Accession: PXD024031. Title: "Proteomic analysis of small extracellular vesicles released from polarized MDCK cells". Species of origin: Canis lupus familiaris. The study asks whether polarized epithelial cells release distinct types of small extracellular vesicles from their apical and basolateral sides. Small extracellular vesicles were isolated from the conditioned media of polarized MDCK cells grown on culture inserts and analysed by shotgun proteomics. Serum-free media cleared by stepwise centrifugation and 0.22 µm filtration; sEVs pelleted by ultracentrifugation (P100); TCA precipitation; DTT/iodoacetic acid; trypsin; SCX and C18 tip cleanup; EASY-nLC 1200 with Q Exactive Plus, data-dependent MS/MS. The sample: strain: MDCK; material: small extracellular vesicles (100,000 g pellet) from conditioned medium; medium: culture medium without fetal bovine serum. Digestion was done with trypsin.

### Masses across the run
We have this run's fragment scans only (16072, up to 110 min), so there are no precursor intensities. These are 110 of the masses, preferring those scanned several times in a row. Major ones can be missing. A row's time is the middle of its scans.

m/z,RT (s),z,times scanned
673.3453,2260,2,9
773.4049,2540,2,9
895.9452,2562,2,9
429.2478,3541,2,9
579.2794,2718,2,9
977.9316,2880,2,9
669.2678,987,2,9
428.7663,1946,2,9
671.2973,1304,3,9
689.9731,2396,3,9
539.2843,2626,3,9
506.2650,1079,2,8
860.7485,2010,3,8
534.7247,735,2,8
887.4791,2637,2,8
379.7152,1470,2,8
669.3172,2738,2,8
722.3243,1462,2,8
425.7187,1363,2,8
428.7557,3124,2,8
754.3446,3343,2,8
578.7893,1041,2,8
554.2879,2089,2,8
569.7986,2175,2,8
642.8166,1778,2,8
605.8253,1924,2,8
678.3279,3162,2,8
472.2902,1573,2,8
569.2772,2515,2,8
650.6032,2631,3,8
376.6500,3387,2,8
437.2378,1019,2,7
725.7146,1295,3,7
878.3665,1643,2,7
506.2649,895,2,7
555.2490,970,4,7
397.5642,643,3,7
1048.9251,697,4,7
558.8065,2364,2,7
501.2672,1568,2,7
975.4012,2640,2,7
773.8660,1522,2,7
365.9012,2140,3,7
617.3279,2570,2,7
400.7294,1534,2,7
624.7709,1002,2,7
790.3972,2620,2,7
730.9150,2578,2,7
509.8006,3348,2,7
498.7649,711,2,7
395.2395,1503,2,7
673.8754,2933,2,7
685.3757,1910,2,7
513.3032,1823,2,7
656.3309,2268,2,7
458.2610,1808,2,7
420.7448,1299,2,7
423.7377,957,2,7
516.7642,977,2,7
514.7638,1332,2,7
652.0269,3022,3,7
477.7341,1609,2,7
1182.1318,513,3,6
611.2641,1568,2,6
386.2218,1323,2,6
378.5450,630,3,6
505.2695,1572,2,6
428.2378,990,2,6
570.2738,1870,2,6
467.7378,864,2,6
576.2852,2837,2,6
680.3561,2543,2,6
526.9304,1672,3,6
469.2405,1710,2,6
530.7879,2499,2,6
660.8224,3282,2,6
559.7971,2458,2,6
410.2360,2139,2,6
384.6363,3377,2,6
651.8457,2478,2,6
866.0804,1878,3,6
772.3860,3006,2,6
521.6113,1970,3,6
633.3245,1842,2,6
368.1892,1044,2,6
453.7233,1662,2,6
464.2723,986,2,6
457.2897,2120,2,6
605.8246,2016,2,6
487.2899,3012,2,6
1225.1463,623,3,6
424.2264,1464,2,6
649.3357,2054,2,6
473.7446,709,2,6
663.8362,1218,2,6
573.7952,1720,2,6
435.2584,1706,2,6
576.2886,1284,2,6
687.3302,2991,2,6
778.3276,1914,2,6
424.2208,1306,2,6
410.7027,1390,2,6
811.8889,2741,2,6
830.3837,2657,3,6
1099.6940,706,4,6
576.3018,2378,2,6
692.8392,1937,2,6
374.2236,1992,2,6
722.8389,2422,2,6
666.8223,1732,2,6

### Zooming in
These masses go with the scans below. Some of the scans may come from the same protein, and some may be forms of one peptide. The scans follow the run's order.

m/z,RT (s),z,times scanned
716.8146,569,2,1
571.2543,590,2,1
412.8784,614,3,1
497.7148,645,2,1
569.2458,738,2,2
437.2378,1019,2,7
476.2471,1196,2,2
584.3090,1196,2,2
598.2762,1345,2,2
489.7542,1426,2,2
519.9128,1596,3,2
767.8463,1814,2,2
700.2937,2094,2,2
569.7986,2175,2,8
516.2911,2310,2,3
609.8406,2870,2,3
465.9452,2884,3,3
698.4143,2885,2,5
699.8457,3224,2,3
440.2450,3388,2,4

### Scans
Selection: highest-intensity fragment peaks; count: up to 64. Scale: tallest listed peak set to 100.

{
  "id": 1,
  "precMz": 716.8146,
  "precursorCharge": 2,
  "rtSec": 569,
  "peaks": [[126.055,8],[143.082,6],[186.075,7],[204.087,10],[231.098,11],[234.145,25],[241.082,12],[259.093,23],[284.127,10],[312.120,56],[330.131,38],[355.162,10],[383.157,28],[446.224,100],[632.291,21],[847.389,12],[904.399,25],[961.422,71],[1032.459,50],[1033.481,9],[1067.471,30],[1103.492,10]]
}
Peaks accounted for: 234.145 -> y2, 446.224 -> y4, 632.291 -> y6, 904.399 -> y10, 961.422 -> y11, 1032.459 -> y12, 1103.492 -> y13, 259.093 -> b2, 330.131 -> b3, 241.082 -> b2-H2O, 312.120 -> b3-H2O, 383.157 -> b4-H2O, 231.098 -> a2, 143.082 -> internal AA, 284.127 -> internal GEP, 355.162 -> internal AGEP
Suggested sequence: EEAAAGGGSAGEPDSK
Probability: 99%
From: 26S proteasome non-ATPase regulatory subunit 3 (PSMD3, A0A8C0PP61)

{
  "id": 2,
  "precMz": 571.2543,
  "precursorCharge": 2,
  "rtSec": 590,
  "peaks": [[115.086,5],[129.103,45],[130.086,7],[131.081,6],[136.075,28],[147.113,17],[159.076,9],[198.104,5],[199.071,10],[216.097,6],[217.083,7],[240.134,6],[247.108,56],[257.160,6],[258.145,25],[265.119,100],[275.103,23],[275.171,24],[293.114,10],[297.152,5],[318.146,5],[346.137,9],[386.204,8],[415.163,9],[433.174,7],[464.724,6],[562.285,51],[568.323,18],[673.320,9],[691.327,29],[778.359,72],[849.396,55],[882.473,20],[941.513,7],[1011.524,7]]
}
Peaks accounted for: 147.113 -> y1, 275.171 -> y2, 562.285 -> y5, 691.327 -> y6, 778.359 -> y7, 849.396 -> y8, 293.114 -> b2, 129.103 -> y1-H2O, 130.086 -> y1-NH3, 257.160 -> y2-H2O, 258.145 -> y2-NH3, 386.204 -> y3-H2O, 673.320 -> y6-H2O, 275.103 -> b2-H2O, 346.137 -> b3-H2O, 433.174 -> b4-H2O, 265.119 -> a2, 131.081 -> internal AS-CO, 159.076 -> internal AS, 199.071 -> internal SE-H2O, 217.083 -> internal SE, 136.075 -> immonium Y
Suggested sequence: EYASESAEQK
Probability: 99%
From: Monocarboxylate transporter 1 (A0A8C0NWZ3)

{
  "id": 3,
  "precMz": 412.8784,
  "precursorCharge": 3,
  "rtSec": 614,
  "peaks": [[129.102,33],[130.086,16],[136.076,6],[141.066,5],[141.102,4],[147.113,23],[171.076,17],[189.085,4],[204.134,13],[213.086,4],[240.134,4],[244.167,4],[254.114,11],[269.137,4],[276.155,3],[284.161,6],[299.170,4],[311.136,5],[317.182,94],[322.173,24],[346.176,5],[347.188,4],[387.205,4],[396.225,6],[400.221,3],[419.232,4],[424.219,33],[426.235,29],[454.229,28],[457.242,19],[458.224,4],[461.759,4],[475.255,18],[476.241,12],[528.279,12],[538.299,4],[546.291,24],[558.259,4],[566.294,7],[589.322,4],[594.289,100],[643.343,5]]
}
Peaks accounted for: none made
Suggested sequence: no reliable match

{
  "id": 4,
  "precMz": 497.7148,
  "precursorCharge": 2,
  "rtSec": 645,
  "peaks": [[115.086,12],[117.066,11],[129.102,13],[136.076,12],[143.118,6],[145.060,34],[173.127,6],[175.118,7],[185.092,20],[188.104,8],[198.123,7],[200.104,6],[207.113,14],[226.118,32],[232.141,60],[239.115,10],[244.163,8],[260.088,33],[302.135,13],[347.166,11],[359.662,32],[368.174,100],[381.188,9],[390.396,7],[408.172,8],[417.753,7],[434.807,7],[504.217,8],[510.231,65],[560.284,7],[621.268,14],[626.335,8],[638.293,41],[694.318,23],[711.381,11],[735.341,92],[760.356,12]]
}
Peaks accounted for: 175.118 -> y1, 232.141 -> y2, 347.166 -> y3, 510.231 -> y4, 638.293 -> y5, 735.341 -> y6, 368.174 -> y6²⁺, 145.060 -> b2, 260.088 -> b3, 621.268 -> y5-NH3, 359.662 -> y6-NH3²⁺, 117.066 -> a2, 198.123 -> internal PQ-CO, 226.118 -> internal PQ, 136.076 -> immonium Y
Suggested sequence: SGDPQYDGR
Probability: 99%
From: Lipolysis stimulated lipoprotein receptor (LSR, A0A8C0M5W4)

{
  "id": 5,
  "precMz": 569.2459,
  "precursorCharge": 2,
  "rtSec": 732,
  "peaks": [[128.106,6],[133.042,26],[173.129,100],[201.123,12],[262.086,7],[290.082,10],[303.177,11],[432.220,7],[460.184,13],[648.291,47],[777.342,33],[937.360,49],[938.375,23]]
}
Peaks accounted for: 303.177 -> y2, 432.220 -> y3, 648.291 -> y5, 777.342 -> y6, 937.360 -> y7, 201.123 -> b2, 460.184 -> y7-H2O²⁺, 173.129 -> a2, 262.086 -> internal C(cam)E-CO, 290.082 -> internal C(cam)E, 133.042 -> immonium C(cam)
Suggested sequence: SLC(cam)ESEEQR
Probability: 99%
From: B-box and SPRY domain containing (BSPRY, A0A8C0Q8X8)

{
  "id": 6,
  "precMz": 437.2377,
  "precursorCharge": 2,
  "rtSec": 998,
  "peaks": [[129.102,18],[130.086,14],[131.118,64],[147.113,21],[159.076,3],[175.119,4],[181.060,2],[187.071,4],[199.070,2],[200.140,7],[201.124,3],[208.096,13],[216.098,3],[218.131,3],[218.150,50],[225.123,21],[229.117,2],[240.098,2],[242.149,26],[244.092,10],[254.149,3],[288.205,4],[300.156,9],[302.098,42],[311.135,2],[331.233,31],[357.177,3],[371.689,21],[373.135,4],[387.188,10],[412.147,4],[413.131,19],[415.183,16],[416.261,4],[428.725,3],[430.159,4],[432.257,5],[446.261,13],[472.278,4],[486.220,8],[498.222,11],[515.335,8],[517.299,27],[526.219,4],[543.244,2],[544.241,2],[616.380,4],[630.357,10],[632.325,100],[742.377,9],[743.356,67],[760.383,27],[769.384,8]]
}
Peaks accounted for: 147.113 -> y1, 218.150 -> y2, 331.233 -> y3, 446.261 -> y4, 517.299 -> y5, 632.325 -> y6, 760.383 -> y7, 242.149 -> b2, 357.177 -> b3, 543.244 -> b5, 129.102 -> y1-H2O, 130.086 -> y1-NH3, 200.140 -> y2-H2O, 201.124 -> y2-NH3, 742.377 -> y7-H2O, 743.356 -> y7-NH3, 371.689 -> y7-H2O²⁺, 225.123 -> b2-NH3, 526.219 -> b5-NH3, 428.725 -> precursor-NH3²⁺, 159.076 -> internal DA-CO, 187.071 -> internal DA, 216.098 -> internal QD-CO, 229.117 -> internal DI, 244.092 -> internal QD, 300.156 -> internal ADI, 302.098 -> internal DAD, 415.183 -> internal DADI, 430.159 -> internal QDAD
Suggested sequence: LQDADIAK
Probability: 99%
From: S100 calcium binding protein A8 (S100A8, A0A8P0PL10)

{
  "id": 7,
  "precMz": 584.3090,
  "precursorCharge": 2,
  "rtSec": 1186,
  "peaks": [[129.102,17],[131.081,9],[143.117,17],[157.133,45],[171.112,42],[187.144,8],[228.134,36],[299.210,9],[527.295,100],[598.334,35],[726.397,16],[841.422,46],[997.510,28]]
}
Peaks accounted for: 527.295 -> y5, 598.334 -> y6, 726.397 -> y7, 841.422 -> y8, 997.510 -> y10, 171.112 -> b2, 228.134 -> b3, 143.117 -> a2
Suggested sequence: VAGVDQAPAPSR
Probability: 99%
From: RAB34, member RAS oncogene family (RAB34, A0A8C0N3U0)

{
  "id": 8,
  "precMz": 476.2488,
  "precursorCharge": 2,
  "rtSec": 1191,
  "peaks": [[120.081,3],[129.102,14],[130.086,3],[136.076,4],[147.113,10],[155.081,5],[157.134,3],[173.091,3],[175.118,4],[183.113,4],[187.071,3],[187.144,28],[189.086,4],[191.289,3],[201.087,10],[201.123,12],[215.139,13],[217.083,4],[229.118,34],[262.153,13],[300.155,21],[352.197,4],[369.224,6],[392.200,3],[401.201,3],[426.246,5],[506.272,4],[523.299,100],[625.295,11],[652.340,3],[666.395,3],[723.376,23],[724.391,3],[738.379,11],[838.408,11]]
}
Peaks accounted for: 175.118 -> y1, 369.224 -> y3, 426.246 -> y4, 523.299 -> y5, 262.153 -> y5²⁺, 652.340 -> y6, 723.376 -> y7, 838.408 -> y8, 229.118 -> b2, 300.155 -> b3, 352.197 -> y3-NH3, 506.272 -> y5-NH3, 201.123 -> a2, 155.081 -> internal PG, 173.091 -> internal AE-CO, 187.071 -> internal DA, 201.087 -> internal AE
Suggested sequence: LDAEPGPPR
Probability: 99%
From: Phenylalanine--tRNA ligase alpha subunit (FARSA, A0A8C0P139)

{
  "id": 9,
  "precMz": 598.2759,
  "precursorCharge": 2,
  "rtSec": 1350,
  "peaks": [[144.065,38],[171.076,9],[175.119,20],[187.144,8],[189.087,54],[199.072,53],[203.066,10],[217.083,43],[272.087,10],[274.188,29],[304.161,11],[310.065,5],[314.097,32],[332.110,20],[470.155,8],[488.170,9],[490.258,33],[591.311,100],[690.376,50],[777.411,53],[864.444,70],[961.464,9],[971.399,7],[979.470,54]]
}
Peaks accounted for: 175.119 -> y1, 274.188 -> y2, 490.258 -> y4, 591.311 -> y5, 690.376 -> y6, 777.411 -> y7, 864.444 -> y8, 979.470 -> y9, 217.083 -> b2, 332.110 -> b3, 961.464 -> y9-H2O, 199.072 -> b2-H2O, 314.097 -> b3-H2O, 189.087 -> a2, 203.066 -> internal DS
Suggested sequence: DTDSSVTSEVR
Probability: 99%
From: Lipolysis stimulated lipoprotein receptor (LSR, A0A8C0M5W4)

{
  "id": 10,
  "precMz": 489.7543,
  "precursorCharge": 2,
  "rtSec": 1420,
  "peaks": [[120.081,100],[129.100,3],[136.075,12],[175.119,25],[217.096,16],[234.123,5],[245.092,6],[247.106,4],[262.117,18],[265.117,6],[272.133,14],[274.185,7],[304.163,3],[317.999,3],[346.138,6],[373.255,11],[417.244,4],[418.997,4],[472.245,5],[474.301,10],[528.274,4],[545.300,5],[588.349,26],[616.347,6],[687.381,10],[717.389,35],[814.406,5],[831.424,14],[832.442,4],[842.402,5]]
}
Peaks accounted for: 175.119 -> y1, 274.185 -> y2, 373.255 -> y3, 474.301 -> y4, 588.349 -> y5, 717.389 -> y6, 831.424 -> y7, 262.117 -> b2, 814.406 -> y7-NH3, 245.092 -> b2-NH3, 234.123 -> a2, 120.081 -> immonium F
Suggested sequence: FNENTVVR
Probability: 99%
From: Galectin (LGALS9, A0A8C0T666)

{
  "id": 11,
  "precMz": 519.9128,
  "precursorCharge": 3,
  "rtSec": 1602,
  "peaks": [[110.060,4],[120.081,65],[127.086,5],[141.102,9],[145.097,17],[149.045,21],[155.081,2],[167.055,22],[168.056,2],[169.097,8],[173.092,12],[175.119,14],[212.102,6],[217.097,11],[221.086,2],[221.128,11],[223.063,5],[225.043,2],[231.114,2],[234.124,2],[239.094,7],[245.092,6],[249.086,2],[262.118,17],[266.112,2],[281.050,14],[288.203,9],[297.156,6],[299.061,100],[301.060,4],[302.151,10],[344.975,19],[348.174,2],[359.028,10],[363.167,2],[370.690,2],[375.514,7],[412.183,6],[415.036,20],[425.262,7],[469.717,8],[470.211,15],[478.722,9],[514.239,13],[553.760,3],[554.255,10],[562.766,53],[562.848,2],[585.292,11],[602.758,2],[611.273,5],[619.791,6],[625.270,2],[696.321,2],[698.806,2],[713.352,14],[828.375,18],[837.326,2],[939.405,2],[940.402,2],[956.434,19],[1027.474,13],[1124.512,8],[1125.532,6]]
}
Peaks accounted for: 175.119 -> y1, 288.203 -> y2, 425.262 -> y3, 585.292 -> y4, 713.352 -> y5, 828.375 -> y6, 956.434 -> y7, 478.722 -> y7²⁺, 1027.474 -> y8, 514.239 -> y8²⁺, 562.766 -> y9²⁺, 619.791 -> y10²⁺, 173.092 -> b2, 696.321 -> y5-NH3, 939.405 -> y7-NH3, 469.717 -> y7-H2O²⁺, 470.211 -> y7-NH3²⁺, 553.760 -> y9-H2O²⁺, 554.255 -> y9-NH3²⁺, 611.273 -> y10-NH3²⁺, 155.081 -> b2-H2O, 302.151 -> b3-H2O, 145.097 -> a2, 141.102 -> internal PA-CO, 169.097 -> internal PA, 212.102 -> internal NP, 234.124 -> internal FN-CO, 262.118 -> internal FN, 297.156 -> internal PAQ, 363.167 -> internal TFN, 412.183 -> internal PAQD, 120.081 -> immonium F, 940.402 -> y7-NH3 isotope
Suggested sequence: ATFNPAQDQC(cam)HIR
Probability: 99%
From: Podocalyxin (PODXL, Q52S86)

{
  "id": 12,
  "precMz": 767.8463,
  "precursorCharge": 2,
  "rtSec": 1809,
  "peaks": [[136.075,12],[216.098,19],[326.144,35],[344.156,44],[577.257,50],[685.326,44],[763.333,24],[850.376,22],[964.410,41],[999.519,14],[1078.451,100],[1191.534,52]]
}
Peaks accounted for: 577.257 -> y5, 763.333 -> y6, 850.376 -> y7, 964.410 -> y8, 1078.451 -> y9, 1191.534 -> y10, 216.098 -> b2, 344.156 -> b3, 685.326 -> b6, 326.144 -> b3-H2O
Suggested sequence: NTQINNSWGSEER
Probability: 99%
From: Galectin (LGALS9, A0A8C0T666)

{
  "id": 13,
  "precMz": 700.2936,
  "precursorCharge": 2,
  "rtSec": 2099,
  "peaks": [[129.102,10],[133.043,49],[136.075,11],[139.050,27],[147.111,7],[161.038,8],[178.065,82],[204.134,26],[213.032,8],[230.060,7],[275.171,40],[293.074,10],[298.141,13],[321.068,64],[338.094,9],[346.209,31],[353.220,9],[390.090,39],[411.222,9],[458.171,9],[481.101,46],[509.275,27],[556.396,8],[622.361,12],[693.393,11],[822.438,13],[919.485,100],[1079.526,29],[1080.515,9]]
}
Peaks accounted for: 147.111 -> y1, 204.134 -> y2, 275.171 -> y3, 346.209 -> y4, 509.275 -> y5, 622.361 -> y6, 693.393 -> y7, 822.438 -> y8, 919.485 -> y9, 1079.526 -> y10, 321.068 -> b2, 481.101 -> b3, 129.102 -> y1-H2O, 133.043 -> a1, 293.074 -> a2, 298.141 -> internal PEA, 411.222 -> internal PEAL, 458.171 -> internal C(cam)PEA, 136.075 -> immonium Y
Suggested sequence: C(cam)C(cam)C(cam)PEALYAAGK
Probability: 99%
From: Lipolysis stimulated lipoprotein receptor (LSR, A0A8C0M5W4)

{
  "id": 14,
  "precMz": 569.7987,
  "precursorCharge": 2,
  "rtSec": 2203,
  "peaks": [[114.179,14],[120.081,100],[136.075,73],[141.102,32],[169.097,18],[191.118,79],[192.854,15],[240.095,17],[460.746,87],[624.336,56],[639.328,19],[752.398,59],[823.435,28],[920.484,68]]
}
Peaks accounted for: 624.336 -> y6, 752.398 -> y7, 823.435 -> y8, 920.484 -> y9, 460.746 -> y9²⁺, 191.118 -> a2, 141.102 -> internal PA-CO, 169.097 -> internal PA, 120.081 -> immonium F
Suggested sequence: AFPAQTAGTFK
Probability: 90%
From: BAR/IMD domain-containing adapter protein 2 (BAIAP2, A0A8P0TFW9)

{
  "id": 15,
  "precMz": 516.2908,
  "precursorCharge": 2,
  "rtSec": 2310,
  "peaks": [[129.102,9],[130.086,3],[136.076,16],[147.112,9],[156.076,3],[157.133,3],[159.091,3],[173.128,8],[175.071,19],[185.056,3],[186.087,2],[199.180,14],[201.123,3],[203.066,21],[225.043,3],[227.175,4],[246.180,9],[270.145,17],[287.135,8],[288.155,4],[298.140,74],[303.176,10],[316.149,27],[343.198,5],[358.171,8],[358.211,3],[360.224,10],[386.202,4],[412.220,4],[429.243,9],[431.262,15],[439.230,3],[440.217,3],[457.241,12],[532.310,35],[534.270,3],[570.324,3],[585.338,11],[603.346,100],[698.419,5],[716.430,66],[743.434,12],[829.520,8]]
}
Peaks accounted for: 147.112 -> y1, 246.180 -> y2, 360.224 -> y3, 431.262 -> y4, 532.310 -> y5, 603.346 -> y6, 716.430 -> y7, 829.520 -> y8, 203.066 -> b2, 316.149 -> b3, 129.102 -> y1-H2O, 130.086 -> y1-NH3, 343.198 -> y3-NH3, 585.338 -> y6-H2O, 698.419 -> y7-H2O, 185.056 -> b2-H2O, 298.140 -> b3-H2O, 175.071 -> a2, 288.155 -> a3, 173.128 -> internal SL-CO, 186.087 -> internal AN, 199.180 -> internal LL-CO, 201.123 -> internal SL, 227.175 -> internal LL, 287.135 -> internal TAN, 358.171 -> internal ATAN, 386.202 -> internal TANV
Suggested sequence: DSLLATANVK
Probability: 99%
From: Intercellular adhesion molecule 1 (ICAM1, P33729)

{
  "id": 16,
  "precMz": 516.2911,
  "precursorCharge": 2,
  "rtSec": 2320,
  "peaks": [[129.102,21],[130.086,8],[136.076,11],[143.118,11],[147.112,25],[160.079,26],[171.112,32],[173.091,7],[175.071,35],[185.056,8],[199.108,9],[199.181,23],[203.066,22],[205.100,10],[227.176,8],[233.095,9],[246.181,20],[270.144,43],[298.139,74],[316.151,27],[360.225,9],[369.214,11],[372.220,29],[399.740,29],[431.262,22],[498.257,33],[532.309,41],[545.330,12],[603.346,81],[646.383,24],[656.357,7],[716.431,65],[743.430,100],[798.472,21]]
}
Same precursor as scan 15 and at about the same time. Recurring here: that scan's b3, y1, y2, y3, y4, y5, y6 and y7.
Peaks accounted for: 147.112 -> y1, 246.181 -> y2, 360.225 -> y3, 431.262 -> y4, 532.309 -> y5, 603.346 -> y6, 716.431 -> y7, 203.066 -> b2, 316.151 -> b3, 129.102 -> y1-H2O, 130.086 -> y1-NH3, 185.056 -> b2-H2O, 298.139 -> b3-H2O, 175.071 -> a2, 173.091 -> internal AT, 199.181 -> internal LL-CO, 227.176 -> internal LL
Suggested sequence: DSLLATANVK
Probability: 99%
From: Intercellular adhesion molecule 1 (ICAM1, P33729)

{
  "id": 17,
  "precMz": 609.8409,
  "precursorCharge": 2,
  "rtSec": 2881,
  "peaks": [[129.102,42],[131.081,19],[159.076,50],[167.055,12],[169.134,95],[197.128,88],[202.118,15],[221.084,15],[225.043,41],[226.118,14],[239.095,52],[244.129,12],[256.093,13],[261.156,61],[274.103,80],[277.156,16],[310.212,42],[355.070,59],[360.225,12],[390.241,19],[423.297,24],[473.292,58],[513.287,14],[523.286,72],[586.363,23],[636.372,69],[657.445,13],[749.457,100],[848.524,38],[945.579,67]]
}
Peaks accounted for: 261.156 -> y2, 360.225 -> y3, 523.286 -> y4, 636.372 -> y5, 749.457 -> y6, 848.524 -> y7, 945.579 -> y8, 473.292 -> y8²⁺, 159.076 -> b2, 274.103 -> b3, 129.102 -> y1-H2O, 244.129 -> y2-NH3, 256.093 -> b3-H2O, 131.081 -> a2, 169.134 -> internal PV-CO, 197.128 -> internal PV, 277.156 -> internal LY, 310.212 -> internal PVI, 390.241 -> internal ILY, 423.297 -> internal PVIL, 586.363 -> internal PVILY
Suggested sequence: TGDPVILYVNK
Probability: 99%
From: Transmembrane 9 superfamily member (TM9SF1, A0A8C0Q6B9)

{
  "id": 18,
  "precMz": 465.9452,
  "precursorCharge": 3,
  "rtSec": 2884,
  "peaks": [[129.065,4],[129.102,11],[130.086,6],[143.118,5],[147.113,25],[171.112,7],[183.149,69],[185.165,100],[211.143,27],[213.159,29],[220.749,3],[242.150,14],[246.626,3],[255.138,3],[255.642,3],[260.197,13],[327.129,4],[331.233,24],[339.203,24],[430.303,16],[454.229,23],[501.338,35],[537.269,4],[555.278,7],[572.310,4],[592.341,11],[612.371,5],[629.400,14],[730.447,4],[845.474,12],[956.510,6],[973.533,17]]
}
Peaks accounted for: 147.113 -> y1, 260.197 -> y2, 331.233 -> y3, 430.303 -> y4, 501.338 -> y5, 629.400 -> y6, 730.447 -> y7, 845.474 -> y8, 973.533 -> y9, 592.341 -> y11²⁺, 213.159 -> b2, 129.102 -> y1-H2O, 130.086 -> y1-NH3, 612.371 -> y6-NH3, 956.510 -> y9-NH3, 185.165 -> a2, 143.118 -> internal AV-CO, 171.112 -> internal AV, 183.149 -> internal PI-CO, 211.143 -> internal PI, 242.150 -> internal IQ, 339.203 -> internal PIQ, 454.229 -> internal PIQD, 555.278 -> internal PIQDT
Suggested sequence: LVPIQDTQAVAIK
Probability: 99%
From: Podocalyxin (PODXL, Q52S86)

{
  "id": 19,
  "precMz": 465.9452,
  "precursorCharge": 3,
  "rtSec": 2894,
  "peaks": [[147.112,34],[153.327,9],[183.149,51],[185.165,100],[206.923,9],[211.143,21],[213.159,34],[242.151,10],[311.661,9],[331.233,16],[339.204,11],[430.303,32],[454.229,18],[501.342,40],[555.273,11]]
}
The same precursor as scan 18 and at about the same time. The peaks in common include scan 18's b2, y1, y3, y4 and y5.
Peaks accounted for: 147.112 -> y1, 331.233 -> y3, 430.303 -> y4, 501.342 -> y5, 213.159 -> b2, 185.165 -> a2, 183.149 -> internal PI-CO, 211.143 -> internal PI, 242.151 -> internal IQ, 339.204 -> internal PIQ, 454.229 -> internal PIQD, 555.273 -> internal PIQDT
Suggested sequence: LVPIQDTQAVAIK
Probability: 90%
From: Podocalyxin (PODXL, Q52S86)

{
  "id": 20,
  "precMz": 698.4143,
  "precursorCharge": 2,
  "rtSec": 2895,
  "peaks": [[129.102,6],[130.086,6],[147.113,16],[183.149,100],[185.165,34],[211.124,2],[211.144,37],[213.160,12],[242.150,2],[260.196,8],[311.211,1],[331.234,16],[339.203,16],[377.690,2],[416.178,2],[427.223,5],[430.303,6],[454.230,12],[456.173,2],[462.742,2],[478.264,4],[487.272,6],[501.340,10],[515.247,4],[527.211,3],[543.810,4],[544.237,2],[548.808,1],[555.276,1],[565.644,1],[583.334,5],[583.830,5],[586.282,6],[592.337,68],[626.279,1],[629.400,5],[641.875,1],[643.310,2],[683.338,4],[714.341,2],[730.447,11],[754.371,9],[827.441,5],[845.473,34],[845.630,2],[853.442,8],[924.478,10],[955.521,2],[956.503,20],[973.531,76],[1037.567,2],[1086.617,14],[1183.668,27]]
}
Same neutral mass as scan 18, in a different charge state and at about the same time. Recurring here: scan 18's y3, y4, y5, y6, y7, y8, y9 and y11²⁺.
Peaks accounted for: 147.113 -> y1, 260.196 -> y2, 331.234 -> y3, 430.303 -> y4, 501.340 -> y5, 629.400 -> y6, 730.447 -> y7, 845.473 -> y8, 973.531 -> y9, 487.272 -> y9²⁺, 1086.617 -> y10, 543.810 -> y10²⁺, 1183.668 -> y11, 592.337 -> y11²⁺, 641.875 -> y12²⁺, 213.160 -> b2, 129.102 -> y1-H2O, 130.086 -> y1-NH3, 955.521 -> y9-H2O, 956.503 -> y9-NH3, 478.264 -> y9-H2O²⁺, 583.334 -> y11-H2O²⁺, 583.830 -> y11-NH3²⁺, 185.165 -> a2, 183.149 -> internal PI-CO, 211.144 -> internal PI, 242.150 -> internal IQ, 339.203 -> internal PIQ, 416.178 -> internal DTQA, 454.230 -> internal PIQD, 555.276 -> internal PIQDT, 683.338 -> internal PIQDTQ
Suggested sequence: LVPIQDTQAVAIK
Probability: 99%
From: Podocalyxin (PODXL, Q52S86)

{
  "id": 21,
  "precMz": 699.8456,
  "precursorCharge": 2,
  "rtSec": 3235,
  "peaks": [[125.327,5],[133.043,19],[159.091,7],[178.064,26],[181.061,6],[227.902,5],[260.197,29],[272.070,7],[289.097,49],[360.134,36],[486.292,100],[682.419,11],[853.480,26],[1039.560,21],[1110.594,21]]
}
Peaks accounted for: 260.197 -> y2, 486.292 -> y4, 682.419 -> y6, 853.480 -> y8, 1039.560 -> y9, 1110.594 -> y10, 289.097 -> b2, 360.134 -> b3, 272.070 -> b2-NH3, 133.043 -> a1, 159.091 -> immonium W
Suggested sequence: C(cam)QAWGNPVPELK
Probability: 99%
From: Intercellular adhesion molecule 1 (ICAM1, P33729)

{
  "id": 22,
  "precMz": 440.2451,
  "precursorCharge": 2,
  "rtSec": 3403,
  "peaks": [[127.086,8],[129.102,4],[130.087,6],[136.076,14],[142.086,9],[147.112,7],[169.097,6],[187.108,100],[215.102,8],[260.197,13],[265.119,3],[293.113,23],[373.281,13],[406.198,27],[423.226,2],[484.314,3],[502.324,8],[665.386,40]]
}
Peaks accounted for: 147.112 -> y1, 260.197 -> y2, 373.281 -> y3, 502.324 -> y4, 665.386 -> y5, 215.102 -> b2, 129.102 -> y1-H2O, 130.087 -> y1-NH3, 484.314 -> y4-H2O, 187.108 -> a2, 265.119 -> internal YE-CO, 293.113 -> internal YE, 406.198 -> internal YEL, 136.076 -> immonium Y
Suggested sequence: DVYELLK
Probability: 99%
From: Podocalyxin (PODXL, Q52S86)

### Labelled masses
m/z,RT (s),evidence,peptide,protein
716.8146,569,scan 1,EEAAAGGGSAGEPDSK,PSMD3
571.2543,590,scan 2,EYASESAEQK,Monocarboxylate transporter 1 (A0A8C0NWZ3)
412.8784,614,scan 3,not assigned,-
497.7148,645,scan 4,SGDPQYDGR,LSR
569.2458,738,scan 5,SLC(cam)ESEEQR,BSPRY
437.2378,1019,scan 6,LQDADIAK,S100A8
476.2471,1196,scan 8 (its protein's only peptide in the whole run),LDAEPGPPR,FARSA (rests on one peptide)
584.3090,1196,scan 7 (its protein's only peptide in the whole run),VAGVDQAPAPSR,RAB34 (rests on one peptide)
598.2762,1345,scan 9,DTDSSVTSEVR,LSR
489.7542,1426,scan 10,FNENTVVR,LGALS9
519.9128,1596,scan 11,ATFNPAQDQC(cam)HIR,PODXL
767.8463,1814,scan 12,NTQINNSWGSEER,LGALS9
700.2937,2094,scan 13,C(cam)C(cam)C(cam)PEALYAAGK,LSR
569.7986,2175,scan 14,AFPAQTAGTFK,BAIAP2
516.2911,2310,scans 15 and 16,DSLLATANVK,ICAM1
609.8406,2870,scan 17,TGDPVILYVNK,TM9SF1
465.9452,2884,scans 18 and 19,LVPIQDTQAVAIK,PODXL
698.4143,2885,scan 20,LVPIQDTQAVAIK,PODXL
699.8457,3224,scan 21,C(cam)QAWGNPVPELK,ICAM1
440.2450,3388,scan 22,DVYELLK,PODXL

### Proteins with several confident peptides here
- Scans 4, 9 and 13: 3 peptides of Lipolysis stimulated lipoprotein receptor (LSR, A0A8C0M5W4). These scans cover residues 303-314, 375-385 and 578-586 of its 647 residues.
- Scans 10 and 12: 2 peptides of Galectin (LGALS9, A0A8C0T666). These scans cover residues 272-292 of its 373 residues.
- Scans 11, 18, 19, 20 and 22: 3 peptides of Podocalyxin (PODXL, Q52S86). These scans cover residues 399-424 and 436-442 of its 571 residues.
- Scans 15, 16 and 21: 2 peptides of Intercellular adhesion molecule 1 (ICAM1, P33729). These scans cover residues 263-272 and 414-425 of its 528 residues.